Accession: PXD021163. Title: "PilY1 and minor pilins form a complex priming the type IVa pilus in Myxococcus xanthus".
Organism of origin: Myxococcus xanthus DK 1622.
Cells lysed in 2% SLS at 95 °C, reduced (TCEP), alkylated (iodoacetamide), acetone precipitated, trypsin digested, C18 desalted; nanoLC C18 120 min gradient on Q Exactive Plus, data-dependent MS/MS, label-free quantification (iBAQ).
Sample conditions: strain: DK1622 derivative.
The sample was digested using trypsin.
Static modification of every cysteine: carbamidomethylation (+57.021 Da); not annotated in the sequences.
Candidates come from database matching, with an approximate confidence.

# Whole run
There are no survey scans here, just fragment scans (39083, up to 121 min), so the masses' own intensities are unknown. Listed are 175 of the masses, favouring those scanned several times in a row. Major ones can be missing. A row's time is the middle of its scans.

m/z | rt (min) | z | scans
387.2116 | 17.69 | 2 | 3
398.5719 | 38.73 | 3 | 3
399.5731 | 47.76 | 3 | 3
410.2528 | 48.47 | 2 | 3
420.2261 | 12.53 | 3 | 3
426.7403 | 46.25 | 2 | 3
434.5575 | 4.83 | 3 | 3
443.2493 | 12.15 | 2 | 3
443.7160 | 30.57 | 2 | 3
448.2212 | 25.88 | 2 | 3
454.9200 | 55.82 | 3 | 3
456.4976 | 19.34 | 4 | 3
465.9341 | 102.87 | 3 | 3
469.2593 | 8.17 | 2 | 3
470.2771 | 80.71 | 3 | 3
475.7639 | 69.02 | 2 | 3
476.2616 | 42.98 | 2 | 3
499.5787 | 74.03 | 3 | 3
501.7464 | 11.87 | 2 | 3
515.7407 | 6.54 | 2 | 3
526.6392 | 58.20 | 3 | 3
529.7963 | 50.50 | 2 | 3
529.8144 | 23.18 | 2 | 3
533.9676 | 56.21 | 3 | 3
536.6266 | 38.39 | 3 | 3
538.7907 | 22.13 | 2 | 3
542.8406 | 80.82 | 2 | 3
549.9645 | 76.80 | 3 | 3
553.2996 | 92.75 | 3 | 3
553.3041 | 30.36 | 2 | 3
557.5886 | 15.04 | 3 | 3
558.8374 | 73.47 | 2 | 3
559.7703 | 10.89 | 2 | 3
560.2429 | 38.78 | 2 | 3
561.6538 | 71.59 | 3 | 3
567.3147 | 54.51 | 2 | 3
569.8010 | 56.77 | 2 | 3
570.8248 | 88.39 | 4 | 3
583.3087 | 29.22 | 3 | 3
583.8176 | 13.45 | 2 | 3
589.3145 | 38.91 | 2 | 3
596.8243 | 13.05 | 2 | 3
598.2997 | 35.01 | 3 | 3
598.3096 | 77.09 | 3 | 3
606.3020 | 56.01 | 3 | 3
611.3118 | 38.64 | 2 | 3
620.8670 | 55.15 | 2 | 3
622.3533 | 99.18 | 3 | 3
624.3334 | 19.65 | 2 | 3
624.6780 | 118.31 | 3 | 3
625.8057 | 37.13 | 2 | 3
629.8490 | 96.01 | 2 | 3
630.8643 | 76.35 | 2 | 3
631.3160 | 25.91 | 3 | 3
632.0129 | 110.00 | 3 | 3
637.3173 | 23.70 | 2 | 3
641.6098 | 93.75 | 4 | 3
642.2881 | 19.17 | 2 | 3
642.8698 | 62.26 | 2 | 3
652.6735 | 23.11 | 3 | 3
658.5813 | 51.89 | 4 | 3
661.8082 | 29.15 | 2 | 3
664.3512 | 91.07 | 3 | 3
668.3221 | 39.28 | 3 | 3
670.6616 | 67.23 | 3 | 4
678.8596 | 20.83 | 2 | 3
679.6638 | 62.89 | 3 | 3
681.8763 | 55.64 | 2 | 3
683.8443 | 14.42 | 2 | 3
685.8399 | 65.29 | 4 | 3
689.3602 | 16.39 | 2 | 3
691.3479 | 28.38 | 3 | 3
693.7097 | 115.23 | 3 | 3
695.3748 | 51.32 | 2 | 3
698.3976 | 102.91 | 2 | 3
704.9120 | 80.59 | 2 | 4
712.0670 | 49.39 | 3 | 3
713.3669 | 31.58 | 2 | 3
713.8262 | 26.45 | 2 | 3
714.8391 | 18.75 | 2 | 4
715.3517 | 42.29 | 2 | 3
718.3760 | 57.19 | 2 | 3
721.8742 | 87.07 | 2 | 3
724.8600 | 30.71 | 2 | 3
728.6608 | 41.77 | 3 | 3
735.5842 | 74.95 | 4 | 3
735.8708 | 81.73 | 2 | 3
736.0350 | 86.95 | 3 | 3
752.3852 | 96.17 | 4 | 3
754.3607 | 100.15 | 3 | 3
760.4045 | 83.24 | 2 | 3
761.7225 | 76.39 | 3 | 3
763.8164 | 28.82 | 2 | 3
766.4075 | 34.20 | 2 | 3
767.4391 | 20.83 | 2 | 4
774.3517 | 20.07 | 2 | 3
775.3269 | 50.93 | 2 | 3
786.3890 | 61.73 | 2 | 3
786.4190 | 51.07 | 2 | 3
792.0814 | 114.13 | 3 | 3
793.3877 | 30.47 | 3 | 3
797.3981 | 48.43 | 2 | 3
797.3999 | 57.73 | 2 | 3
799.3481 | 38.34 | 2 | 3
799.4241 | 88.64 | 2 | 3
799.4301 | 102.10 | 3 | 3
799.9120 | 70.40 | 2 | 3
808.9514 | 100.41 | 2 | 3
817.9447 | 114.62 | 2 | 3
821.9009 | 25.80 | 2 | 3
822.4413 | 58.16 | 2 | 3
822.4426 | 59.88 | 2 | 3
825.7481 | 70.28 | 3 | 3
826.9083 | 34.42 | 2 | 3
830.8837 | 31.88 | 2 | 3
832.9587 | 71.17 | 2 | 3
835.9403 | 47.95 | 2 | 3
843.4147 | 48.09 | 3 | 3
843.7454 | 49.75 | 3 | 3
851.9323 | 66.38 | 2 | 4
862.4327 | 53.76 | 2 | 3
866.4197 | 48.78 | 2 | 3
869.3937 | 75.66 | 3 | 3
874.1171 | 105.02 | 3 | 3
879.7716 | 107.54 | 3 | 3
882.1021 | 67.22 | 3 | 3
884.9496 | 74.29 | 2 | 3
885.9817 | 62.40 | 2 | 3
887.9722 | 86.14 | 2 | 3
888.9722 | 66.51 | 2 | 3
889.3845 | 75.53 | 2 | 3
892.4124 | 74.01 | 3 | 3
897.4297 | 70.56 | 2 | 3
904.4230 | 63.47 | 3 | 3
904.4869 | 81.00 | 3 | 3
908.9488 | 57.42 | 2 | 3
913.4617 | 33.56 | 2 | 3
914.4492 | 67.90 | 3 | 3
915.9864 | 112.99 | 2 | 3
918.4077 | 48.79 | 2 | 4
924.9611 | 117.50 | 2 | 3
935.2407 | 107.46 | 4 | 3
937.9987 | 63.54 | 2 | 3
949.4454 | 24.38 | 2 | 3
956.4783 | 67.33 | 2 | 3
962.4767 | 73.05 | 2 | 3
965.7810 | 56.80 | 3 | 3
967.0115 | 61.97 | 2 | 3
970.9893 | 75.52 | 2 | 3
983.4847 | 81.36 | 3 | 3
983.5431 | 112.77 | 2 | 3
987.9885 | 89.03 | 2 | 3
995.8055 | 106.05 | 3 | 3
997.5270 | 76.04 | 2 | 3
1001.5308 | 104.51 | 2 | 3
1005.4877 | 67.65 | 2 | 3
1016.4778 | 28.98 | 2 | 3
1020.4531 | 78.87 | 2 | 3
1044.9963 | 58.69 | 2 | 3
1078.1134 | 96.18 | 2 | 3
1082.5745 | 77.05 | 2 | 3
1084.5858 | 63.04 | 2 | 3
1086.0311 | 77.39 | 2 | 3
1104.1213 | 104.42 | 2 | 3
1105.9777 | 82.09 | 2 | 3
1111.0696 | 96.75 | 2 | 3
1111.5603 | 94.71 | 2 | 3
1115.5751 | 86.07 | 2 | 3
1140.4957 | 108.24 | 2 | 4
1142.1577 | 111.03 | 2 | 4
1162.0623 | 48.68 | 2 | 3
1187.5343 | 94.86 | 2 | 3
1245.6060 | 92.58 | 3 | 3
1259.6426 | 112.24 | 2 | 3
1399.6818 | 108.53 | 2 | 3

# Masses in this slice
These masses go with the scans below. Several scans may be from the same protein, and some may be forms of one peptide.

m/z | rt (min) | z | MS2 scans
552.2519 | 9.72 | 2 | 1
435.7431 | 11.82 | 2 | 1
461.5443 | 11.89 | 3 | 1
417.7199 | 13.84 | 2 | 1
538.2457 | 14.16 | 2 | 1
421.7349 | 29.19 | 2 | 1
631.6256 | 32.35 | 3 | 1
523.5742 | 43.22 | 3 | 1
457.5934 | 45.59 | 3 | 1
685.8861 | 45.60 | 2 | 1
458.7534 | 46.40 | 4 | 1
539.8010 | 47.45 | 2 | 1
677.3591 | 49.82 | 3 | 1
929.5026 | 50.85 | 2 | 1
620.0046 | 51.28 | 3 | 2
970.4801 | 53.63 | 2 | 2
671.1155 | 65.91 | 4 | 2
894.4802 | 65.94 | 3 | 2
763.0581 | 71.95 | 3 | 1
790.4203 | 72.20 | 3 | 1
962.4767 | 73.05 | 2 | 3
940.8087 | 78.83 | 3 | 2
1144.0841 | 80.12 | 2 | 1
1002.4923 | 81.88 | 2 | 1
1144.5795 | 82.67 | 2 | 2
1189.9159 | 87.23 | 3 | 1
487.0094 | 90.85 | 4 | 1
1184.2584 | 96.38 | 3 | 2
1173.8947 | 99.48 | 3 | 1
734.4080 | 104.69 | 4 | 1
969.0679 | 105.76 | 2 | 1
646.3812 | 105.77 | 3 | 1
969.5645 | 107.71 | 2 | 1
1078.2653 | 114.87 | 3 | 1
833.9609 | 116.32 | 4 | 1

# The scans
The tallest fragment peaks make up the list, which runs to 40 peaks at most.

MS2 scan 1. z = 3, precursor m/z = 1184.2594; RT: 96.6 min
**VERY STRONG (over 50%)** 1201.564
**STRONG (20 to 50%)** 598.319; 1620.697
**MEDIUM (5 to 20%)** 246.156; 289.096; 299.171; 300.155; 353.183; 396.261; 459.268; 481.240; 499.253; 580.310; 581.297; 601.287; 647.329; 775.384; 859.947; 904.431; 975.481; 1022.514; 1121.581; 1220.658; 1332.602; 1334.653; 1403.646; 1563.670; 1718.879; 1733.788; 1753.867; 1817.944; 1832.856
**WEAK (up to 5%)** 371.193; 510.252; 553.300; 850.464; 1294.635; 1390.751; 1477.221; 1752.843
Peptide matches: {"EAVAQVPGLKPEDIGDVVLGCAMPEAEQGMNVAR": "90%"}
From: acetyl-CoA C-acyltransferase (MXAN_5135, Q1D234)
Peak labels: y_2 (246.156), int GCA (289.096), int VAQ (299.171), b_3 (300.155), b_4-H2O (353.183), b_4 (371.193), int PGLK (396.261), y_4 (459.268), b_5-H2O (481.240), b_5 (499.253), b_6-H2O (580.310), b_6-NH3 (581.297), b_6 (598.319), y_11++ (601.287), y_6 (647.329), y_7 (775.384), b_17++ (859.947), y_8 (904.431), y_9 (975.481), y_11 (1201.564), y_12 (1332.602), y_13 (1403.646), y_28++ (1477.221), y_14 (1563.670), y_15 (1620.697), b_17 (1718.879), y_16 (1733.788), b_18 (1817.944), y_17 (1832.856)

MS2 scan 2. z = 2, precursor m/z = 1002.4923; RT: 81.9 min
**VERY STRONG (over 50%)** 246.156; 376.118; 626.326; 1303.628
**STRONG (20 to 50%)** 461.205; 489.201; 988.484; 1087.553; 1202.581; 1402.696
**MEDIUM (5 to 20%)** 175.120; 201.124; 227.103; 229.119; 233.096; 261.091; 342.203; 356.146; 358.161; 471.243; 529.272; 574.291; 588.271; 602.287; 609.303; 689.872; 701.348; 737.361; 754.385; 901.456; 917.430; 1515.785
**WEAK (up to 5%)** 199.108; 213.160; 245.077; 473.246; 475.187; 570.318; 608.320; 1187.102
Peptide matches: {"MEDILVTDVSFQPPADAR": "99%"}
From: Uncharacterized protein (MXAN_1360, Q1DCK6)
Peak labels: y_1 (175.120), int VT (201.124), int LV (213.160), int DI (229.119), a_2 (233.096), int ED (245.077), y_2 (246.156), b_2 (261.091), int DIL (342.203), int EDI (358.161), b_3 (376.118), a_4 (461.205), int EDIL (471.243), b_4 (489.201), y_5 (529.272), a_5 (574.291), b_5 (602.287), y_6-H2O (608.320), y_6-NH3 (609.303), y_6 (626.326), b_6 (701.348), y_7-NH3 (737.361), y_7 (754.385), y_8 (901.456), b_8 (917.430), y_9 (988.484), y_10 (1087.553), y_11 (1202.581), y_12 (1303.628), y_13 (1402.696), y_14 (1515.785)

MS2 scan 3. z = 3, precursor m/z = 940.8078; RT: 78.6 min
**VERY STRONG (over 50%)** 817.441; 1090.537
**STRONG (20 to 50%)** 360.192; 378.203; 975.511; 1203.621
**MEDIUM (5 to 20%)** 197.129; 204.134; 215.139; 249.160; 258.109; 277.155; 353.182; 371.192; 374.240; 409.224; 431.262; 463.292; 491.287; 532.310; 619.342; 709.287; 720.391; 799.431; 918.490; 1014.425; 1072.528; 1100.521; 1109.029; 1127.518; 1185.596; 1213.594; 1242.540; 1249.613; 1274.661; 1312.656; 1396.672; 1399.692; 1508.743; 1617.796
Peptide matches: no peptide assigned

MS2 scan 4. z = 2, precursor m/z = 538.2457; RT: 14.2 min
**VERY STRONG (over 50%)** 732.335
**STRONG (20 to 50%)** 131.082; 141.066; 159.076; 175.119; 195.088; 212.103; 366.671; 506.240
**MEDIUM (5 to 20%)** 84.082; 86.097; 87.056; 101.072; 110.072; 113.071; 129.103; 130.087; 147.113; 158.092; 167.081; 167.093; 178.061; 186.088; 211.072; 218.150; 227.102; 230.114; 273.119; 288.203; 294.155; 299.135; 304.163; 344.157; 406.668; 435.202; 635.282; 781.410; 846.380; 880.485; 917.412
Peptide matches: {"ASANPEAMER": "99%"}
From: acetyl-CoA C-acyltransferase (MXAN_5135, Q1D234)
Peak labels: imm N (87.056), a_2 (131.082), b_2-H2O (141.066), y_1-NH3 (158.092), b_2 (159.076), y_1 (175.119), int AN (186.088), b_3-H2O (212.103), int PE (227.102), b_3 (230.114), int SAN (273.119), y_2 (304.163), b_4 (344.157), y_6++ (366.671), y_3 (435.202), y_4 (506.240), y_5 (635.282), y_6 (732.335), y_7 (846.380), y_8 (917.412)

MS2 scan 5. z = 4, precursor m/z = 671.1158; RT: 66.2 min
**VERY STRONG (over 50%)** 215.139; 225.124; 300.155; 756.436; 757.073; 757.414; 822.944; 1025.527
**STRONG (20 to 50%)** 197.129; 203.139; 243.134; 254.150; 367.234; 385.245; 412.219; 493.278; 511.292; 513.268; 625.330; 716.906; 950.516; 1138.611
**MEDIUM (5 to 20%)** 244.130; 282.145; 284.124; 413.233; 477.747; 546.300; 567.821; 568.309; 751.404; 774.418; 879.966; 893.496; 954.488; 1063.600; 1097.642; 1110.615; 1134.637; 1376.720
Peptide matches: {"ELGIPADKVNPN(+0.98)GGAIALGHPLGVSGAR": "90%"}
From: acetyl-CoA C-acyltransferase (MXAN_5135, Q1D234)
Peak labels: a_2 (215.139), b_2-H2O (225.124), b_2 (243.134), int DK (244.130), b_3-H2O (282.145), int PAD (284.124), b_3 (300.155), int PLGV (367.234), int PADK (412.219), y_6 (546.300), b_12++ (625.330), y_16++ (716.906), y_8 (756.436), y_24+++ (757.073), y_24+++ isotope (757.414), y_18++ (822.944), y_19++ (879.966), y_9 (893.496), y_10 (950.516), y_11 (1063.600)

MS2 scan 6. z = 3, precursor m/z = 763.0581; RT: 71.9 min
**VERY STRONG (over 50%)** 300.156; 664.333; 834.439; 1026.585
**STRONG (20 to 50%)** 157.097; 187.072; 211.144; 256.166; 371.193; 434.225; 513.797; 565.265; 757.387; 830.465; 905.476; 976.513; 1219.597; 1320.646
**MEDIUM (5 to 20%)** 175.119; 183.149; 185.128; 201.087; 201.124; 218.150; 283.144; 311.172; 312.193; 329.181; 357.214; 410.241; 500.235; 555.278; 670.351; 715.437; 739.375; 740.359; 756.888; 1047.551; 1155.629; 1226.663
Peptide matches: {"GVVTAGNASPLTDGAAAAVVMSEAK": "99%"}
From: acetyl-CoA C-acyltransferase (MXAN_5135, Q1D234)
Peak labels: b_2 (157.097), int PL-CO (183.149), int EA (201.087), y_2-NH3 (201.124), int PL (211.144), y_2 (218.150), b_3 (256.166), int PLT (312.193), y_3-H2O (329.181), b_4 (357.214), b_5-H2O (410.241), y_4 (434.225), int PLTDGA (555.278), y_5 (565.265), y_6 (664.333), b_8 (670.351), b_9-H2O (739.375), b_9-NH3 (740.359), y_16-H2O++ (756.888), b_9 (757.387), y_8 (834.439), y_9 (905.476), y_10 (976.513), y_11 (1047.551), y_13 (1219.597), y_14 (1320.646)

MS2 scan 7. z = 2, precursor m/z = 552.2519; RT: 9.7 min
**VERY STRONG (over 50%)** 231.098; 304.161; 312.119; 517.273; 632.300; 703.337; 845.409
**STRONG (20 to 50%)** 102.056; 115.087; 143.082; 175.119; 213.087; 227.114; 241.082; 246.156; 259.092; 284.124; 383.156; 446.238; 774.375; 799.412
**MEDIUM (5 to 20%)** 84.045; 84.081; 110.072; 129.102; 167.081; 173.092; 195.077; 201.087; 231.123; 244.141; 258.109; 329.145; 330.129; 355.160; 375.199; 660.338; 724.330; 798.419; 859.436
Peptide matches: {"EEAAADAAEAR": "99%"}
From: Integration host factor subunit alpha (ihfA, Q1D6D8)
Peak labels: imm E-H2O (84.045), a_1 (102.056), int AA-CO (115.087), int AA (143.082), int EA-CO (173.092), y_1 (175.119), int EA (201.087), a_2 (231.098), b_2-H2O (241.082), y_2 (246.156), int AAD (258.109), b_2 (259.092), b_3-H2O (312.119), int AAAD (329.145), b_3 (330.129), y_3 (375.199), b_4-H2O (383.156), y_4 (446.238), y_5 (517.273), y_6 (632.300), y_7 (703.337), y_8 (774.375), y_9 (845.409)

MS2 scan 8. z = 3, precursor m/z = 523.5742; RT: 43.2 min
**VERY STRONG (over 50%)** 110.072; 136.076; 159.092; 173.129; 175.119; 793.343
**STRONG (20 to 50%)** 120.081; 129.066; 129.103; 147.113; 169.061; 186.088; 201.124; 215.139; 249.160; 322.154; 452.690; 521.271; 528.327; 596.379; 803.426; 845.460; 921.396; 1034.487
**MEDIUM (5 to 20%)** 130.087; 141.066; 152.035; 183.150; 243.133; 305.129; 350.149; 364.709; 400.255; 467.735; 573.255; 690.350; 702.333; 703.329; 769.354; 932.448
Peptide matches: {"GQWYLQGYCHTR": "99%"}
From: Uncharacterized protein (MXAN_1360, Q1DCK6)
Peak labels: imm H (110.072), imm Y (136.076), imm W (159.092), b_2-NH3 (169.061), y_1 (175.119), b_2 (186.088), int WY-CO (322.154), int WY (350.149), y_7-NH3++ (452.690), y_4 (573.255), y_6 (793.343), y_7 (921.396), y_8 (1034.487)

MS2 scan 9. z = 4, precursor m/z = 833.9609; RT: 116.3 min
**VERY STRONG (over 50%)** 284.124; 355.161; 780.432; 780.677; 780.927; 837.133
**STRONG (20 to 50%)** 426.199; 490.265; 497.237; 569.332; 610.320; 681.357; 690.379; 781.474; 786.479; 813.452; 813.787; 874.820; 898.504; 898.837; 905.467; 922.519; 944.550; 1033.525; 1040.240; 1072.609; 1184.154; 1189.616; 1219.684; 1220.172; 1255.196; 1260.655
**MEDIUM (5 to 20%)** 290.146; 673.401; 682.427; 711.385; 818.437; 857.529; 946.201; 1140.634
Peptide matches: {"LTPGEAAALAASAELLRPATGDALQSALQKLER": "90%"}
From: Uncharacterized protein (MXAN_1360, Q1DCK6)
Peak labels: int PGE (284.124), int PGEA (355.161), int PGEAA (426.199), int PGEAAA (497.237), y_5 (673.401), y_31++++ (780.432), y_31++++ isotope (780.677), y_31++++ 2nd isotope (780.927), y_6 (786.479), y_23+++ (813.452), y_23+++ isotope (813.787), y_24+++ (837.133), y_7 (857.529), y_25+++ (874.820), y_26+++ (898.504), y_26+++ isotope (898.837), y_8 (944.550), y_31+++ (1040.240), y_9 (1072.609), y_21++ (1140.634), y_22++ (1184.154), y_23++ (1219.684), y_24++ (1255.196)

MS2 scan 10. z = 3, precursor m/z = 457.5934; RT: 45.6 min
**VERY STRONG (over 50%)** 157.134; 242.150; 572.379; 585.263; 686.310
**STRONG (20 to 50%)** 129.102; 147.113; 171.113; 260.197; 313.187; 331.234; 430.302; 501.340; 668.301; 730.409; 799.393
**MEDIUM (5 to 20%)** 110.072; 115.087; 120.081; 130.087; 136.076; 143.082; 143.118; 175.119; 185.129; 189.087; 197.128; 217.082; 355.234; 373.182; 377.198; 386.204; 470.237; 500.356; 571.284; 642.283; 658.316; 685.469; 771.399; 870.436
Peptide matches: {"DTRPDTLAAVAIK": "99%"}
From: acetyl-CoA C-acyltransferase (MXAN_5135, Q1D234)
Peak labels: int AA-CO (115.087), y_1-H2O (129.102), y_1-NH3 (130.087), int AA (143.082), int AV-CO (143.118), y_1 (147.113), int LA-CO (157.134), int AV (171.113), int LA (185.129), a_2 (189.087), b_2 (217.082), int AAV (242.150), y_2 (260.197), int AAVA (313.187), y_3 (331.234), int LAAV (355.234), b_3 (373.182), y_4 (430.302), b_4 (470.237), y_5 (501.340), y_6 (572.379), b_5 (585.263), a_6 (658.316), b_6-H2O (668.301), b_6 (686.310), a_7 (771.399), b_7 (799.393), b_8 (870.436)

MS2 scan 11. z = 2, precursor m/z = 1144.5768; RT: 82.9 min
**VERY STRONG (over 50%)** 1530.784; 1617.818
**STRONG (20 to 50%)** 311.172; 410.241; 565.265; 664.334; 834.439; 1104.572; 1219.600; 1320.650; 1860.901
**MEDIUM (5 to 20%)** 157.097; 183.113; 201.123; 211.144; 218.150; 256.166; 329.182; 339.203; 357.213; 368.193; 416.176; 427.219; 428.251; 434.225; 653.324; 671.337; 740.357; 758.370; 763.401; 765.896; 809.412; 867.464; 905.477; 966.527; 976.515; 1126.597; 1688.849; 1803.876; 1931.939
Compared with scan 6, this peptide measures about 0.99 Da heavier. The peaks in common include that scan's y_4, y_5, y_6, y_8, y_9, y_10, y_13 and y_14. Shifted by that mass: that scan's b_8 to 671.337, b_9 to 758.370.
Peptide matches: {"GVVTAGN(+0.98)ASPLTDGAAAAVVMSEAK": "95%"}
From: acetyl-CoA C-acyltransferase (MXAN_5135, Q1D234)
Peak labels: b_2 (157.097), y_2-NH3 (201.123), int PL (211.144), y_2 (218.150), b_3 (256.166), y_3-H2O (329.182), b_4-H2O (339.203), b_4 (357.213), b_5-H2O (410.241), int PLTD (427.219), b_5 (428.251), y_4 (434.225), y_5 (565.265), b_8-H2O (653.324), y_6 (664.334), b_8 (671.337), b_9-H2O (740.357), b_9 (758.370), y_7 (763.401), y_16++ (765.896), y_17++ (809.412), y_8 (834.439), y_9 (905.477), y_10 (976.515), y_12 (1104.572), y_13 (1219.600), y_14 (1320.650), y_16 (1530.784), y_17 (1617.818), y_18 (1688.849), y_19 (1803.876), y_20 (1860.901), y_21 (1931.939)

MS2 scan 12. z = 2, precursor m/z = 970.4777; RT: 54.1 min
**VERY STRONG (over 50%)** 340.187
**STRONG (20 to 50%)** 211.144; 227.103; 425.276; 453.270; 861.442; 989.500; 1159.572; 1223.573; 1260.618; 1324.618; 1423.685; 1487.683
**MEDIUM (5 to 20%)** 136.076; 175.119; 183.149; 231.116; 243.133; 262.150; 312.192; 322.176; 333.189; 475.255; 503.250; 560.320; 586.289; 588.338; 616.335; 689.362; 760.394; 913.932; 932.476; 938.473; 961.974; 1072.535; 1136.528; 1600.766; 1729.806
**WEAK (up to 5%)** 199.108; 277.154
Peptide matches: {"LPEIYTSM(+15.99)GATAENIASR": "99%"}
From: acetyl-CoA C-acyltransferase (MXAN_5135, Q1D234)
Peak labels: imm Y (136.076), y_1 (175.119), a_2 (183.149), int PE-CO (199.108), b_2 (211.144), int PE (227.103), int EI (243.133), y_2 (262.150), int IY (277.154), a_3 (312.192), b_3-H2O (322.176), y_3 (333.189), b_3 (340.187), a_4 (425.276), b_4 (453.270), int PEIY (503.250), y_5 (560.320), a_5 (588.338), b_5 (616.335), y_6 (689.362), y_7 (760.394), y_8 (861.442), y_17++ (913.932), y_9 (932.476), precursor-CH4SO++ (938.473), y_10 (989.500), y_11-CH4SO (1072.535), y_11 (1136.528), y_12-CH4SO (1159.572), y_12 (1223.573), y_13-CH4SO (1260.618), y_13 (1324.618), y_14-CH4SO (1423.685), y_14 (1487.683), y_15 (1600.766), y_16 (1729.806)

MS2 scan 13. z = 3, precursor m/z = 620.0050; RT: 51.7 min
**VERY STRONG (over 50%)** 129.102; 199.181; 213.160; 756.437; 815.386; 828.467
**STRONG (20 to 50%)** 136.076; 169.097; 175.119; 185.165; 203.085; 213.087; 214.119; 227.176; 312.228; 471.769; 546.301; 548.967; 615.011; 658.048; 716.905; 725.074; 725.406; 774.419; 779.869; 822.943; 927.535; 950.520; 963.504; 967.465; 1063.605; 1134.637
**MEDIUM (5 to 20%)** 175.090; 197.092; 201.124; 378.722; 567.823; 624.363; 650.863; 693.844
Compared with scan 5, the neutral mass is about 823.44 Da lighter. The peaks in common include that scan's y_6, y_8, y_10, y_11, y_16++ and y_18++.
Peptide matches: {"VNPN(+0.98)GGAIALGHPLGVSGAR": "90%"}
From: acetyl-CoA C-acyltransferase (MXAN_5135, Q1D234)
Peak labels: y_1 (175.119), b_2-NH3 (197.092), b_2 (214.119), y_8++ (378.722), y_6 (546.301), y_18+++ (548.967), y_12++ (567.823), y_13++ (624.363), y_16++ (716.905), y_8 (756.437), y_17++ (774.419), y_18++ (822.943), y_10 (950.520), y_11 (1063.605), y_12 (1134.637)

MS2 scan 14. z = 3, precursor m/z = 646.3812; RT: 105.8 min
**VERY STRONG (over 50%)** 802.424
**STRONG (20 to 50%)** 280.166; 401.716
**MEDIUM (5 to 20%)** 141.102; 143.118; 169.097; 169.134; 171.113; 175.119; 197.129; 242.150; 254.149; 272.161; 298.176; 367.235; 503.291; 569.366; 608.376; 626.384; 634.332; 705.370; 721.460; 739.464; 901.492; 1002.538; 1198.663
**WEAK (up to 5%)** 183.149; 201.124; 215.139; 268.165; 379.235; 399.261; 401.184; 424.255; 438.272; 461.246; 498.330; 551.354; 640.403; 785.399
Peptide matches: {"VATLLAGLPVTVPAMTINR": "99%"}
From: acetyl-CoA C-acyltransferase (MXAN_5135, Q1D234)
Peak labels: int PA-CO (141.102), a_2 (143.118), int PA (169.097), int PV-CO (169.134), b_2 (171.113), y_1 (175.119), int PV (197.129), int VT (201.124), int TL (215.139), int LAG (242.150), b_3-H2O (254.149), int GLP (268.165), b_3 (272.161), int PVT-H2O (280.166), int PVT (298.176), b_4-H2O (367.235), int ATLL (399.261), int PAMT (401.184), y_7++ (401.716), b_5 (498.330), y_4 (503.291), b_6-H2O (551.354), b_6 (569.366), b_7-H2O (608.376), b_7 (626.384), y_5 (634.332), y_6 (705.370), b_8-H2O (721.460), b_8 (739.464), y_7-NH3 (785.399), y_7 (802.424), y_8 (901.492), y_9 (1002.538), y_11 (1198.663)

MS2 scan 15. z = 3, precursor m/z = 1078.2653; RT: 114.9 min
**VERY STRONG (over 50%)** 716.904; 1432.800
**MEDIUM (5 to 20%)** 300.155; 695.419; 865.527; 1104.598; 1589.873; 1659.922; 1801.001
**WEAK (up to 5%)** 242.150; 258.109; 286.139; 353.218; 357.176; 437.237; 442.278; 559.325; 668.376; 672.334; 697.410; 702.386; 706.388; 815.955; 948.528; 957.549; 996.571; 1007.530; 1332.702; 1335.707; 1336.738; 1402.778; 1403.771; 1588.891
Peptide matches: {"ELGVKPLGYFIDAAVAGVPPEIMGIGPVPAVR": "90%"}
From: acetyl-CoA C-acyltransferase (MXAN_5135, Q1D234)
Peak labels: int AAV (242.150), int DAA (258.109), b_3 (300.155), int DAAV (357.176), int PPEI (437.237), y_4 (442.278), y_13++ (668.376), y_7 (695.419), b_13++ (702.386), y_14++ (716.904), y_9 (865.527), b_9 (957.549), y_10 (996.571), b_10 (1104.598), b_12 (1332.702), b_13 (1403.771), y_14 (1432.800), y_16 (1588.891), y_17 (1659.922), b_18 (1801.001)

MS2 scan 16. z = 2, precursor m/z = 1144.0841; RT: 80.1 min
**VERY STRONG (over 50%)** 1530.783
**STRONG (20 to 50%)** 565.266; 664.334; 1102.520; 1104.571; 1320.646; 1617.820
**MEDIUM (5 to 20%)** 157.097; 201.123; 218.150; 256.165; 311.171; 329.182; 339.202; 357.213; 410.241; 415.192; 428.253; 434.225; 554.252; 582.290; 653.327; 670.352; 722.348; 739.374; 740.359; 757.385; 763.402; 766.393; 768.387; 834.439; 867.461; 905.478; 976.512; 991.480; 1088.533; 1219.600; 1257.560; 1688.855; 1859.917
Same neutral mass as scan 6, at another charge, but 8 min later. Shared peaks include scan 6's y_4, y_5, y_6, y_8, y_9, y_10, y_13 and y_14.
Peptide matches: {"GVVTAGNASPLTDGAAAAVVMSEAK": "99%"}
From: acetyl-CoA C-acyltransferase (MXAN_5135, Q1D234)
Peak labels: b_2 (157.097), y_2-NH3 (201.123), y_2 (218.150), b_3 (256.165), y_3-H2O (329.182), b_4-H2O (339.202), b_4 (357.213), b_5-H2O (410.241), b_5 (428.253), y_4 (434.225), y_5 (565.266), b_7-NH3 (582.290), b_8-NH3 (653.327), y_6 (664.334), b_8 (670.352), b_9-H2O (739.374), b_9-NH3 (740.359), b_9 (757.385), y_7 (763.402), y_8 (834.439), y_9 (905.478), y_10 (976.512), y_12 (1104.571), y_13 (1219.600), y_14 (1320.646), y_16 (1530.783), y_17 (1617.820), y_18 (1688.855), y_20 (1859.917)

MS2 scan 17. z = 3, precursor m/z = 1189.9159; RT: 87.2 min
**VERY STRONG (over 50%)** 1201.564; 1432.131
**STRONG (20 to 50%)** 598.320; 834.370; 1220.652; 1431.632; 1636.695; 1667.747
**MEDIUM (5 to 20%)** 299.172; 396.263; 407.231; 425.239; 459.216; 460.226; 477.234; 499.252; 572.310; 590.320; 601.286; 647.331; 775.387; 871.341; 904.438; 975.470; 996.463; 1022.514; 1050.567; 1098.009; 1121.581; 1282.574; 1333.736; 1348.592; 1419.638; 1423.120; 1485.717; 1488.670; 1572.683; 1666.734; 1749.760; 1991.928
Peptide matches: {"EAVAQVPGLKPEDIGDVVLGCAM(+15.99)PEAEQGMNVAR at M+1": "90%"}
From: acetyl-CoA C-acyltransferase (MXAN_5135, Q1D234)
Peak labels: int VAQ (299.172), int PGLK (396.263), b_5 (499.252), b_6 (598.320), y_11++ (601.286), y_6 (647.331), y_7 (775.387), y_8 (904.438), y_9 (975.470), y_11 (1201.564), y_12 (1348.592), y_13 (1419.638), y_15-CH4SO (1572.683), y_15 (1636.695), y_16 (1749.760)

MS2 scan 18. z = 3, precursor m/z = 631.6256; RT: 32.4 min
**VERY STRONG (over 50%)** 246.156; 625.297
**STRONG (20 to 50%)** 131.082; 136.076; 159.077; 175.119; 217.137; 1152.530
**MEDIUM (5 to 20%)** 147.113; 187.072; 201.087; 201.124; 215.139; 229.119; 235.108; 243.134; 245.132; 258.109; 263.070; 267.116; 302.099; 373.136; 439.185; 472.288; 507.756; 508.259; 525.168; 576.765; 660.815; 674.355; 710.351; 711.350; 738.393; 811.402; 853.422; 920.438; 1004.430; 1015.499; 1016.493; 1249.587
Peptide matches: {"SALN(+0.98)GEAPPEDHAEIDAR": "90%"}
From: Integration host factor subunit alpha (ihfA, Q1D6D8)
Peak labels: a_2 (131.082), b_2 (159.077), y_1 (175.119), int GE (187.072), int EA (201.087), int LN(+0.98)-CO (201.124), int EI-CO (215.139), int LN(+0.98) (229.119), int EI (243.134), y_2 (246.156), int GEA (258.109), int N(+0.98)GE (302.099), int N(+0.98)GEA (373.136), int PPED (439.185), y_10++ (576.765), y_11++ (625.297), y_12++ (660.815), y_6 (674.355), y_7 (811.402), y_10 (1152.530), y_11 (1249.587)

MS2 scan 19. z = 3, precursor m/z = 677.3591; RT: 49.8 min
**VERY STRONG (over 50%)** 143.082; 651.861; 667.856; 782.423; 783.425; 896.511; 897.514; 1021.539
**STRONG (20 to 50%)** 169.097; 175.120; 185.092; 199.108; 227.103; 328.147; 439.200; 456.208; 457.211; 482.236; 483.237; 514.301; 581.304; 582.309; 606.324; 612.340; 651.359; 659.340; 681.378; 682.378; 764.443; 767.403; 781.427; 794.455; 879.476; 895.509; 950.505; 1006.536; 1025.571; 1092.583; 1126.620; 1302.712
Peptide matches: {"AAAPSVGSSPLAAADIHAAGPAK": "90%"}
From: Zinc finger/thioredoxin putative domain-containing protein (MXAN_5813, Q1D073)
Peak labels: b_2 (143.082), y_6 (514.301), y_20+++ (606.324), y_7 (651.359), y_14++ (651.861), y_8 (764.443), y_17++ (767.403), y_9 (879.476), y_10 (950.505), y_11 (1021.539), y_12 (1092.583), y_14 (1302.712)

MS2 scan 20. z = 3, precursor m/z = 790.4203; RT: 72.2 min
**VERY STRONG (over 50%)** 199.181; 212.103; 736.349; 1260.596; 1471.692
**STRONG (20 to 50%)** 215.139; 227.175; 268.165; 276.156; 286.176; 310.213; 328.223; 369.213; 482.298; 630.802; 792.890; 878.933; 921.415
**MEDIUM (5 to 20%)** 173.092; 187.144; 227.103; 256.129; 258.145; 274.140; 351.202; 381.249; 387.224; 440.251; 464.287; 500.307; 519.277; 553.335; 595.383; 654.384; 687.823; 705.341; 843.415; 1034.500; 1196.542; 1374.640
Peptide matches: {"LLTATLATLPNPELSEADKDEK": "99%"}
From: Lipoprotein (MXAN_6521, Q1CY79)
Peak labels: int TA (173.092), int LT-CO (187.144), a_2 (199.181), int PN (212.103), int LT (215.139), int PE (227.103), b_2 (227.175), int TAT-H2O (256.129), y_2-H2O (258.145), int LTA-H2O (268.165), int TAT (274.140), y_2 (276.156), int LTA (286.176), b_3-H2O (310.213), b_3 (328.223), b_4-H2O (381.249), int LTAT (387.224), b_5-H2O (482.298), b_5 (500.307), y_4 (519.277), b_6-H2O (595.383), y_11++ (630.802), y_12++ (687.823), y_6 (705.341), y_13++ (736.349), y_14++ (792.890), y_15++ (843.415), y_16++ (878.933), y_8 (921.415), y_9 (1034.500), y_11 (1260.596), y_12 (1374.640), y_13 (1471.692)

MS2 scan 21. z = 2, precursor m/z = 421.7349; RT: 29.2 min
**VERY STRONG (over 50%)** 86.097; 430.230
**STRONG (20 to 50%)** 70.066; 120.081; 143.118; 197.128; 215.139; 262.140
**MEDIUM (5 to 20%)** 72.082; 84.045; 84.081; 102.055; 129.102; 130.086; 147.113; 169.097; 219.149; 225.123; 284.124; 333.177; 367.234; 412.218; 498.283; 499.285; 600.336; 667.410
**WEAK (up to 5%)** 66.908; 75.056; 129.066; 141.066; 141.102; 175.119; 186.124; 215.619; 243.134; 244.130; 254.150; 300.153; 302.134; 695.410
Peptide matches: {"ELGIPADK": "99%"}
From: acetyl-CoA C-acyltransferase (MXAN_5135, Q1D234)
Peak labels: imm P (70.066), imm E-H2O (84.045), imm K-NH3 (84.081), imm L/I (86.097), a_1 (102.055), y_1-H2O (129.102), y_1-NH3 (130.086), int PA-CO (141.102), y_1 (147.113), int PA (169.097), a_2 (215.139), y_4++ (215.619), b_2-H2O (225.123), b_2 (243.134), y_2-H2O (244.130), y_2 (262.140), int PAD (284.124), b_3 (300.153), y_3 (333.177), y_4-H2O (412.218), y_4 (430.230), y_6 (600.336), y_7-H2O (695.410)

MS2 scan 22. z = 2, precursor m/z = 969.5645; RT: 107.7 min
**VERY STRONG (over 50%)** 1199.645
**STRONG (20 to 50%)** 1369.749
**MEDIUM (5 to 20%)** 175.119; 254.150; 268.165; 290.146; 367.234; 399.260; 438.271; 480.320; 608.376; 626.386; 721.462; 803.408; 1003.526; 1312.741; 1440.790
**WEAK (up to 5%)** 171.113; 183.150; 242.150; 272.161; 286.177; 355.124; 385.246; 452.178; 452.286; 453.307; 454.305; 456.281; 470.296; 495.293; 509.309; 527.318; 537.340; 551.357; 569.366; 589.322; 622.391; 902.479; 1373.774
Against scan 14, this peptide measures about 0.99 Da heavier. Shared peaks include that scan's b_2, b_3, b_6, b_7 and y_1. Moved by the same mass: scan 14's y_7 to 803.408, y_8 to 902.479, y_9 to 1003.526, y_11 to 1199.645.
Peptide matches: {"VATLLAGLPVTVPAMTIN(+0.98)R": "90%"}
From: acetyl-CoA C-acyltransferase (MXAN_5135, Q1D234)
Peak labels: b_2 (171.113), y_1 (175.119), int LAG (242.150), b_3-H2O (254.150), int GLP (268.165), b_3 (272.161), int ATL (286.177), y_2 (290.146), b_4-H2O (367.234), b_4 (385.246), int ATLL (399.260), b_5-H2O (480.320), b_6-H2O (551.357), b_6 (569.366), b_7-H2O (608.376), b_7 (626.386), b_8-H2O (721.462), y_7 (803.408), y_8 (902.479), y_9 (1003.526), y_11 (1199.645), y_12 (1312.741), y_13 (1369.749), y_14 (1440.790)

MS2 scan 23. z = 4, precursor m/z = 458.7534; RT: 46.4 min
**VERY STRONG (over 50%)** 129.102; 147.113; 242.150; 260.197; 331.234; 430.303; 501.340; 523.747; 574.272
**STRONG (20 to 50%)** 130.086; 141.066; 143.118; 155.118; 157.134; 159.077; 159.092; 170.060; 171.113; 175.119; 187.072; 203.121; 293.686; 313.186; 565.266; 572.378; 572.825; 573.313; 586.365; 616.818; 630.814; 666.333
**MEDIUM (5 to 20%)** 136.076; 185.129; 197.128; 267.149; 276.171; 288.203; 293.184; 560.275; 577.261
Compared with scan 10, the neutral mass is about 461.23 Da heavier. Recurring here: that scan's y_1, y_2, y_3, y_4, y_5 and y_6.
Peptide matches: {"GEFKDTRPDTLAAVAIK": "99%"}
From: acetyl-CoA C-acyltransferase (MXAN_5135, Q1D234)
Peak labels: y_1-H2O (129.102), y_1-NH3 (130.086), int AV-CO (143.118), y_1 (147.113), int LA-CO (157.134), a_2 (159.077), int AV (171.113), int LA (185.129), b_2 (187.072), int AAV (242.150), y_2 (260.197), int FK (276.171), int AAVA (313.186), y_3 (331.234), y_4 (430.303), y_5 (501.340), b_9++ (523.747), b_10-H2O++ (565.266), y_6 (572.378), b_10++ (574.272), b_5 (577.261), b_11++ (630.814), b_12++ (666.333)

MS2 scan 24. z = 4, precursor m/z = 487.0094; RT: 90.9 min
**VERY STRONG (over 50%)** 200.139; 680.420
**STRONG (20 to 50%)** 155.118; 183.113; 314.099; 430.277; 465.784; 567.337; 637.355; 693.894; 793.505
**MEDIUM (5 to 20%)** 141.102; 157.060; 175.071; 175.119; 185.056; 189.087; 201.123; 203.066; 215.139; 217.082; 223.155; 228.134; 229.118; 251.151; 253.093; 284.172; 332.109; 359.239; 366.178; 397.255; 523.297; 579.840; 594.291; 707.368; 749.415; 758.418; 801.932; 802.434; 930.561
Peptide matches: unassigned

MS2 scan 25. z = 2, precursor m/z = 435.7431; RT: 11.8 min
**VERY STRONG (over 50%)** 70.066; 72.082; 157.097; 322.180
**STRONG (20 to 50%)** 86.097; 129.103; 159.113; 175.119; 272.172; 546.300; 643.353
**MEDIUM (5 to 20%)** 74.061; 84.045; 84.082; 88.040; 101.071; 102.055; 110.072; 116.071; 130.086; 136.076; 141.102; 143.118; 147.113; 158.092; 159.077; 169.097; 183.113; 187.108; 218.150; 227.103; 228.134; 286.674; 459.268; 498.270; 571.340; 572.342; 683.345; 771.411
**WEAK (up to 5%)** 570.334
Peptide matches: {"VGAPSGVQR": "99%"}
From: Zinc finger/thioredoxin putative domain-containing protein (MXAN_5813, Q1D073)
Peak labels: imm P (70.066), imm V (72.082), imm Q-NH3 (84.045), imm Q (101.071), a_2 (129.103), int AP-CO (141.102), b_2 (157.097), y_1-NH3 (158.092), int AP (169.097), y_1 (175.119), b_3 (228.134), y_6++ (322.180), y_4 (459.268), y_5 (546.300), y_6 (643.353), y_8 (771.411)

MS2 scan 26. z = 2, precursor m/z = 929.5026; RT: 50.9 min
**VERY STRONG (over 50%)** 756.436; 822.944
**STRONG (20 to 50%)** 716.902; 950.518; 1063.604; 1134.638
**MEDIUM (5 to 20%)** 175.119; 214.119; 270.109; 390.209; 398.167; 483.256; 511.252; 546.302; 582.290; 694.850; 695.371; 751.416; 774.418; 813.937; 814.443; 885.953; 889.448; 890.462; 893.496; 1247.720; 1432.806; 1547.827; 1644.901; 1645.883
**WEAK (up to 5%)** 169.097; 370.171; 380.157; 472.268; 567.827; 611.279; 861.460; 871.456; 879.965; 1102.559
The same neutral mass as scan 13, in a different charge state. Shared peaks include that scan's y_8, y_10, y_11, y_12, y_12++, y_16++, y_17++ and y_18++.
Peptide matches: {"VNPN(+0.98)GGAIALGHPLGVSGAR": "99%"}
From: acetyl-CoA C-acyltransferase (MXAN_5135, Q1D234)
Peak labels: y_1 (175.119), b_2 (214.119), int PN(+0.98)G (270.109), y_4 (390.209), int PN(+0.98)GGA (398.167), int PN(+0.98)GGAI (511.252), y_6 (546.302), y_12++ (567.827), b_7 (611.279), y_16++ (716.902), y_8 (756.436), y_17++ (774.418), y_18-H2O++ (813.937), y_18-H2O++ isotope (814.443), y_18++ (822.944), y_19-NH3++ (871.456), y_19++ (879.965), y_9 (893.496), y_10 (950.518), y_11 (1063.604), b_12 (1102.559), y_12 (1134.638), y_13 (1247.720), y_16 (1432.806), y_17 (1547.827)

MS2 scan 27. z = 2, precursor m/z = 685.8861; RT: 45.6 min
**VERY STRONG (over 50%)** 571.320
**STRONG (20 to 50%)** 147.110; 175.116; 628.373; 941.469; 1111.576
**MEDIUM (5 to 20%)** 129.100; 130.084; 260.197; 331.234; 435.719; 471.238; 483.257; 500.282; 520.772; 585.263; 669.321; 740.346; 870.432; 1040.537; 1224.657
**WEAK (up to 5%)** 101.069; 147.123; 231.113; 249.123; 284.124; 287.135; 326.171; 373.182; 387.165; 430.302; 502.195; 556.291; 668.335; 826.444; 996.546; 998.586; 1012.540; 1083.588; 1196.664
The same neutral mass as scan 10, in a different charge state and at about the same time. Recurring here: scan 10's b_3, b_5, b_8, y_1, y_2, y_3 and y_4.
Peptide matches: {"DTRPDTLAAVAIK": "99%"}
From: acetyl-CoA C-acyltransferase (MXAN_5135, Q1D234)
Peak labels: y_1-NH3 (130.084), y_1 (147.110), y_2 (260.197), y_3 (331.234), b_3 (373.182), y_4 (430.302), b_8++ (435.719), b_9++ (471.238), b_10++ (520.772), b_11++ (556.291), b_5 (585.263), y_12++ (628.373), b_8 (870.432), b_9 (941.469), y_10 (998.586), a_10 (1012.540), b_10 (1040.537), b_11 (1111.576), a_12 (1196.664), b_12 (1224.657)

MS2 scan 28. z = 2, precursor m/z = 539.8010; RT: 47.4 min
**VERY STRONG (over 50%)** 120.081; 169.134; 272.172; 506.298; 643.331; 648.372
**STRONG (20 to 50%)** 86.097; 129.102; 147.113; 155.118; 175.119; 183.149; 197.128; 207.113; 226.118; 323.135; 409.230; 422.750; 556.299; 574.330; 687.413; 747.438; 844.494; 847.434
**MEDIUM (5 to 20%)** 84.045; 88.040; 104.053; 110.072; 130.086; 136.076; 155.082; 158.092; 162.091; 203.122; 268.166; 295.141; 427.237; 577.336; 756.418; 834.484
Peptide matches: {"FSPVAAPYVK": "99%"}
From: Uncharacterized protein (MXAN_1360, Q1DCK6)
Peak labels: imm F (120.081), y_1-H2O (129.102), y_1-NH3 (130.086), imm Y (136.076), y_1 (147.113), a_2 (207.113), int PVA (268.166), y_8++ (422.750), y_4 (506.298), y_5 (577.336), y_6 (648.372), y_7 (747.438), y_8 (844.494)

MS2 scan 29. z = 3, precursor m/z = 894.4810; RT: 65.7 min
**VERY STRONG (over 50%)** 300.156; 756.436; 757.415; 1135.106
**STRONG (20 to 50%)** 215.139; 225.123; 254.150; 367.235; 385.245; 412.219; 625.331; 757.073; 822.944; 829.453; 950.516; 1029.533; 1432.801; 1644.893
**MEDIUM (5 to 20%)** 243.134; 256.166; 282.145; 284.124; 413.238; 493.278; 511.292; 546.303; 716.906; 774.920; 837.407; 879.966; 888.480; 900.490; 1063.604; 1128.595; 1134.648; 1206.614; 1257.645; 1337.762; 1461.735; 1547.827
Same neutral mass as scan 5, at another charge. Recurring here: that scan's b_12++, y_6, y_8, y_10, y_11, y_16++, y_18++ and y_19++.
Peptide matches: {"ELGIPADKVNPN(+0.98)GGAIALGHPLGVSGAR": "90%"}
From: acetyl-CoA C-acyltransferase (MXAN_5135, Q1D234)
Peak labels: a_2 (215.139), b_2-H2O (225.123), b_2 (243.134), int AIA (256.166), b_3-H2O (282.145), int PAD (284.124), b_3 (300.156), int PLGV (367.235), a_4 (385.245), int PADK (412.219), b_4 (413.238), y_6 (546.303), b_12++ (625.331), y_16++ (716.906), y_8 (756.436), y_18++ (822.944), y_19++ (879.966), precursor-H2O+++ (888.480), y_10 (950.516), y_11 (1063.604), y_12 (1134.648), y_24++ (1135.106), y_16 (1432.801), y_18 (1644.893)

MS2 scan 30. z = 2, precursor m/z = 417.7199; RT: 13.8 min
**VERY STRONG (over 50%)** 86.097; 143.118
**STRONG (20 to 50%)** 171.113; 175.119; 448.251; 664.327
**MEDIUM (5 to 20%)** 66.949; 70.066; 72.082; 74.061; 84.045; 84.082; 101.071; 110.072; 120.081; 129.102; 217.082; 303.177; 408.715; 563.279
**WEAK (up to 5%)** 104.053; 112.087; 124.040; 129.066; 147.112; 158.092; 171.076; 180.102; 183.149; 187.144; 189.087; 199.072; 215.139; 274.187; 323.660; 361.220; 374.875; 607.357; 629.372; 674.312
Peptide matches: {"GLTDSSVR": "99%"}
From: Uncharacterized protein (MXAN_1360, Q1DCK6)
Peak labels: imm V (72.082), imm T (74.061), imm L/I (86.097), imm R-NH3 (112.087), a_2 (143.118), y_1-NH3 (158.092), b_2 (171.113), y_1 (175.119), int LT-CO (187.144), int TD-CO (189.087), int TD-H2O (199.072), int LT (215.139), int TD (217.082), y_2 (274.187), y_6-H2O++ (323.660), y_3 (361.220), precursor-H2O++ (408.715), y_4 (448.251), y_5 (563.279), y_6 (664.327)

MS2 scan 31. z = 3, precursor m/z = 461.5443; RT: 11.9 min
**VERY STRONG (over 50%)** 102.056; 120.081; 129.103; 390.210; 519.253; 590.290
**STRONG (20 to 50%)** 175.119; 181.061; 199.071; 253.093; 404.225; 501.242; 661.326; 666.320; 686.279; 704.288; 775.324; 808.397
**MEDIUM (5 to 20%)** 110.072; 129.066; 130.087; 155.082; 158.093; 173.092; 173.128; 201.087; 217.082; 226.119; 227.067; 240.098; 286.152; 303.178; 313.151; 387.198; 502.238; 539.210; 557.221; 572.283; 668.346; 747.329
Peptide matches: {"EDSDKFAAESQR": "99%"}
From: acetyl-CoA C-acyltransferase (MXAN_5135, Q1D234)
Peak labels: a_1 (102.056), imm F (120.081), y_1-NH3 (158.093), int AE-CO (173.092), y_1 (175.119), int AE (201.087), a_2 (217.082), b_2-H2O (227.067), y_2-NH3 (286.152), y_2 (303.178), y_3 (390.210), y_4-H2O (501.242), y_4 (519.253), b_5-H2O (557.221), y_5-H2O (572.283), y_5 (590.290), y_6 (661.326), b_6-H2O (704.288), b_7-H2O (775.324), y_7 (808.397)

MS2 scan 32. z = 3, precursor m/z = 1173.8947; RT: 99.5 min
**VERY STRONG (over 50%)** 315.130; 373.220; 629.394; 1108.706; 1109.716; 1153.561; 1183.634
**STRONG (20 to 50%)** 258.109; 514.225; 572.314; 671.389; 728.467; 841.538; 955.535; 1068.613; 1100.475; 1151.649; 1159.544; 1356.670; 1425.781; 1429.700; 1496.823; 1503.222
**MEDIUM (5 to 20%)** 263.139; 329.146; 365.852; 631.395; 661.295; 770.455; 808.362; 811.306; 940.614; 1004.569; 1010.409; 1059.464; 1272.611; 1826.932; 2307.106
Peptide matches: no peptide assigned
Seems to contain ions of: NAEQAFFEYIPMDHGASDAGAIDINAVVAQPTR, charge 3, m/z 1173.56; its peaks: b_3 (315.130), y_3 (373.220), b_5 (514.225), y_5 (572.314), b_6 (661.295), y_7 (770.455), b_7 (808.362), y_9 (955.535), y_10 (1068.613), b_9 (1100.475)

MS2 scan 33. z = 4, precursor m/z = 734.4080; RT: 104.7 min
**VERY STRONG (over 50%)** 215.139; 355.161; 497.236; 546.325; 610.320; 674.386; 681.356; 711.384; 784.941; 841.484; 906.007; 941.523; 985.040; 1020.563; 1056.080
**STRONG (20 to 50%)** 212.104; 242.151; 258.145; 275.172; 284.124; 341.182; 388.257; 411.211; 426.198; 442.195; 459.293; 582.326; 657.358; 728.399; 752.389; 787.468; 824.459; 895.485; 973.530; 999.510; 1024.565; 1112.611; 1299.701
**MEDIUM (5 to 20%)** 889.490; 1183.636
Relative to scan 9, the neutral mass is about 398.21 Da lighter. Shifted by that mass, divided by the ion's charge: that scan's y_8 to 546.325 (y_5 here), y_9 to 674.386 (y_6 here), y_21++ to 941.523 (y_18++ here), y_22++ to 985.040 (y_19++ here), y_23++ to 1020.563 (y_20++ here).
Peptide matches: {"LTPGEAAALAASAELLRPATGDALQSALQK": "90%"}
From: Uncharacterized protein (MXAN_1360, Q1DCK6)
Peak labels: b_2 (215.139), int LQ (242.151), y_2-NH3 (258.145), y_2 (275.172), int PGE (284.124), int PGEA (355.161), y_3 (388.257), int PGEAA (426.198), int PATGD (442.195), y_4 (459.293), int PGEAAA (497.236), y_5 (546.325), y_6-NH3 (657.358), y_6 (674.386), y_14++ (728.399), y_15++ (784.941), y_7 (787.468), b_9 (824.459), y_16++ (841.484), b_10 (895.485), y_17++ (906.007), y_18++ (941.523), y_9 (973.530), y_19++ (985.040), y_20++ (1020.563), y_21++ (1056.080), y_22++ (1112.611), y_13 (1299.701)

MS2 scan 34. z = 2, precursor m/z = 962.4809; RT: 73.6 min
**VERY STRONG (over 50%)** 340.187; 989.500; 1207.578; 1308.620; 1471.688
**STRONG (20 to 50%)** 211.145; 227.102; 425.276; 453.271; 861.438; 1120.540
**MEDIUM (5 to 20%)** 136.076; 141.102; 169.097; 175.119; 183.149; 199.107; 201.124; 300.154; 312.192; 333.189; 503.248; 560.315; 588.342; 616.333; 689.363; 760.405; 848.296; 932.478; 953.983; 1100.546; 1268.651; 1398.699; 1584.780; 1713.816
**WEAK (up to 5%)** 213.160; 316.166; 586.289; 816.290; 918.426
Compared with scan 12, this peptide measures about 15.99 Da lighter. Shared peaks include scan 12's y_1, y_3, y_5, y_6, y_7, y_8, y_9 and y_10. Moved by the same mass: scan 12's y_11 to 1120.540, y_12 to 1207.578, y_13 to 1308.620, y_14 to 1471.688, y_15 to 1584.780.
Peptide matches: {"LPEIYTSMGATAENIASR": "99%"}
From: acetyl-CoA C-acyltransferase (MXAN_5135, Q1D234)
Peak labels: imm Y (136.076), y_1 (175.119), a_2 (183.149), int PE-CO (199.107), b_2 (211.145), int PE (227.102), a_3 (312.192), y_3-NH3 (316.166), y_3 (333.189), b_3 (340.187), a_4 (425.276), b_4 (453.271), int PEIY (503.248), y_5 (560.315), a_5 (588.342), b_5 (616.333), y_6 (689.363), y_7 (760.405), y_8 (861.438), y_9 (932.478), y_10 (989.500), y_11 (1120.540), y_12 (1207.578), y_13 (1308.620), y_14 (1471.688), y_15 (1584.780), y_16 (1713.816)

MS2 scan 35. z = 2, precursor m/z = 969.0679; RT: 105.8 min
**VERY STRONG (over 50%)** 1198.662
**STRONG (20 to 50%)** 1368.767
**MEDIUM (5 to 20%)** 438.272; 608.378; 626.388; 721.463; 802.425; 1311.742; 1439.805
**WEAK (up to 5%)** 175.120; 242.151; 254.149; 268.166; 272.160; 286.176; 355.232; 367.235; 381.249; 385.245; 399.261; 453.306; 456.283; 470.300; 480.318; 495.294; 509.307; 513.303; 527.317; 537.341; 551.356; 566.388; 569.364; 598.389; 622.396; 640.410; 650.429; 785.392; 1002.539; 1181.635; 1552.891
The same neutral mass as scan 14, at another charge and at about the same time. The peaks in common include that scan's b_3, b_6, b_7, y_1, y_7, y_9 and y_11.
Peptide matches: {"VATLLAGLPVTVPAMTINR": "99%"}
From: acetyl-CoA C-acyltransferase (MXAN_5135, Q1D234)
Peak labels: y_1 (175.120), int LAG (242.151), b_3-H2O (254.149), int GLP (268.166), b_3 (272.160), int ATL (286.176), int LLAG (355.232), b_4-H2O (367.235), b_4 (385.245), int ATLL (399.261), b_5-H2O (480.318), b_6-H2O (551.356), b_6 (569.364), a_7 (598.389), b_7-H2O (608.378), b_7 (626.388), b_8-H2O (721.463), y_7-NH3 (785.392), y_7 (802.425), y_9 (1002.539), y_11-NH3 (1181.635), y_11 (1198.662), y_12 (1311.742), y_13 (1368.767), y_14 (1439.805), y_15 (1552.891)

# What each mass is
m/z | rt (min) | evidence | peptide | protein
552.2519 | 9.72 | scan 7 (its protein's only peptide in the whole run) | EEAAADAAEAR | ihfA (rests on one peptide)
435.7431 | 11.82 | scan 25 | VGAPSGVQR | Zinc finger/thioredoxin putative domain-containing protein (Q1D073)
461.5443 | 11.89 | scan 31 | EDSDKFAAESQR | acetyl-CoA C-acyltransferase (Q1D234)
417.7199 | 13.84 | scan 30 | GLTDSSVR | Uncharacterized protein (Q1DCK6)
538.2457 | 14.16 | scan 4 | ASANPEAMER | acetyl-CoA C-acyltransferase (Q1D234)
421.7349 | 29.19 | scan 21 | ELGIPADK | acetyl-CoA C-acyltransferase (Q1D234)
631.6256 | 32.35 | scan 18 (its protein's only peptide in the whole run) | SALN(+0.98)GEAPPEDHAEIDAR | ihfA (rests on one peptide)
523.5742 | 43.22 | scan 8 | GQWYLQGYCHTR | Uncharacterized protein (Q1DCK6)
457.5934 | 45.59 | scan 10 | DTRPDTLAAVAIK | acetyl-CoA C-acyltransferase (Q1D234)
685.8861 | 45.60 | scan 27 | DTRPDTLAAVAIK | acetyl-CoA C-acyltransferase (Q1D234)
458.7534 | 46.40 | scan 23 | GEFKDTRPDTLAAVAIK | acetyl-CoA C-acyltransferase (Q1D234)
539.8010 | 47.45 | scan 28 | FSPVAAPYVK | Uncharacterized protein (Q1DCK6)
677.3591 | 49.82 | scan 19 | AAAPSVGSSPLAAADIHAAGPAK | Zinc finger/thioredoxin putative domain-containing protein (Q1D073)
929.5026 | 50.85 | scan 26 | VNPN(+0.98)GGAIALGHPLGVSGAR | acetyl-CoA C-acyltransferase (Q1D234)
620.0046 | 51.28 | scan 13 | VNPN(+0.98)GGAIALGHPLGVSGAR | acetyl-CoA C-acyltransferase (Q1D234)
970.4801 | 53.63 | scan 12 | LPEIYTSM(+15.99)GATAENIASR | acetyl-CoA C-acyltransferase (Q1D234)
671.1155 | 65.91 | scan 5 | ELGIPADKVNPN(+0.98)GGAIALGHPLGVSGAR | acetyl-CoA C-acyltransferase (Q1D234)
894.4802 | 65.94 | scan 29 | ELGIPADKVNPN(+0.98)GGAIALGHPLGVSGAR | acetyl-CoA C-acyltransferase (Q1D234)
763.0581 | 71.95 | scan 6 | GVVTAGNASPLTDGAAAAVVMSEAK | acetyl-CoA C-acyltransferase (Q1D234)
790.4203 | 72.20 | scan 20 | LLTATLATLPNPELSEADKDEK | Lipoprotein (Q1CY79)
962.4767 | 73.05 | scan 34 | LPEIYTSMGATAENIASR | acetyl-CoA C-acyltransferase (Q1D234)
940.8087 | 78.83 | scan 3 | unknown | -
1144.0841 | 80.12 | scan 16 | GVVTAGNASPLTDGAAAAVVMSEAK | acetyl-CoA C-acyltransferase (Q1D234)
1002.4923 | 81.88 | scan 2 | MEDILVTDVSFQPPADAR | Uncharacterized protein (Q1DCK6)
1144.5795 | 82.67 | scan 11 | GVVTAGN(+0.98)ASPLTDGAAAAVVMSEAK | acetyl-CoA C-acyltransferase (Q1D234)
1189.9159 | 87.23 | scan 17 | EAVAQVPGLKPEDIGDVVLGCAM(+15.99)PEAEQGMNVAR at M+1 | acetyl-CoA C-acyltransferase (Q1D234)
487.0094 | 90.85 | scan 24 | unknown | -
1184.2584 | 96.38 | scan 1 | EAVAQVPGLKPEDIGDVVLGCAMPEAEQGMNVAR | acetyl-CoA C-acyltransferase (Q1D234)
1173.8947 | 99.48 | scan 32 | unknown | -
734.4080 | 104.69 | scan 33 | LTPGEAAALAASAELLRPATGDALQSALQK | Uncharacterized protein (Q1DCK6)
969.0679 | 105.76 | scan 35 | VATLLAGLPVTVPAMTINR | acetyl-CoA C-acyltransferase (Q1D234)
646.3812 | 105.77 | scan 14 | VATLLAGLPVTVPAMTINR | acetyl-CoA C-acyltransferase (Q1D234)
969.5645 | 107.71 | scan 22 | VATLLAGLPVTVPAMTIN(+0.98)R | acetyl-CoA C-acyltransferase (Q1D234)
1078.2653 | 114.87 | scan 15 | ELGVKPLGYFIDAAVAGVPPEIMGIGPVPAVR | acetyl-CoA C-acyltransferase (Q1D234)
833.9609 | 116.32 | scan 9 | LTPGEAAALAASAELLRPATGDALQSALQKLER | Uncharacterized protein (Q1DCK6)

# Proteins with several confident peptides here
- Scans 1, 4, 5, 6, 10, 11, 12, 13, 14, 15, 16, 17, 21, 22, 23, 26, 27, 29, 31, 34 and 35: 12 peptides of acetyl-CoA C-acyltransferase (MXAN_5135, Q1D234). These scans cover residues 30-99, 141-168, 174-185, 245-269, 272-303 and 335-362 of its 399 residues.
- Scans 2, 8, 9, 28, 30 and 33: 6 peptides of Uncharacterized protein (MXAN_1360, Q1DCK6). These scans cover residues 84-116, 182-193, 204-221, 230-237 and 240-249 of its 309 residues.
- Scans 7 and 18: 2 peptides of Integration host factor subunit alpha (ihfA, Q1D6D8). These scans cover residues 87-115 of its 129 residues.
- Scans 19 and 25: 2 peptides of Zinc finger/thioredoxin putative domain-containing protein (MXAN_5813, Q1D073). These scans cover residues 376-398 and 558-566 of its 787 residues.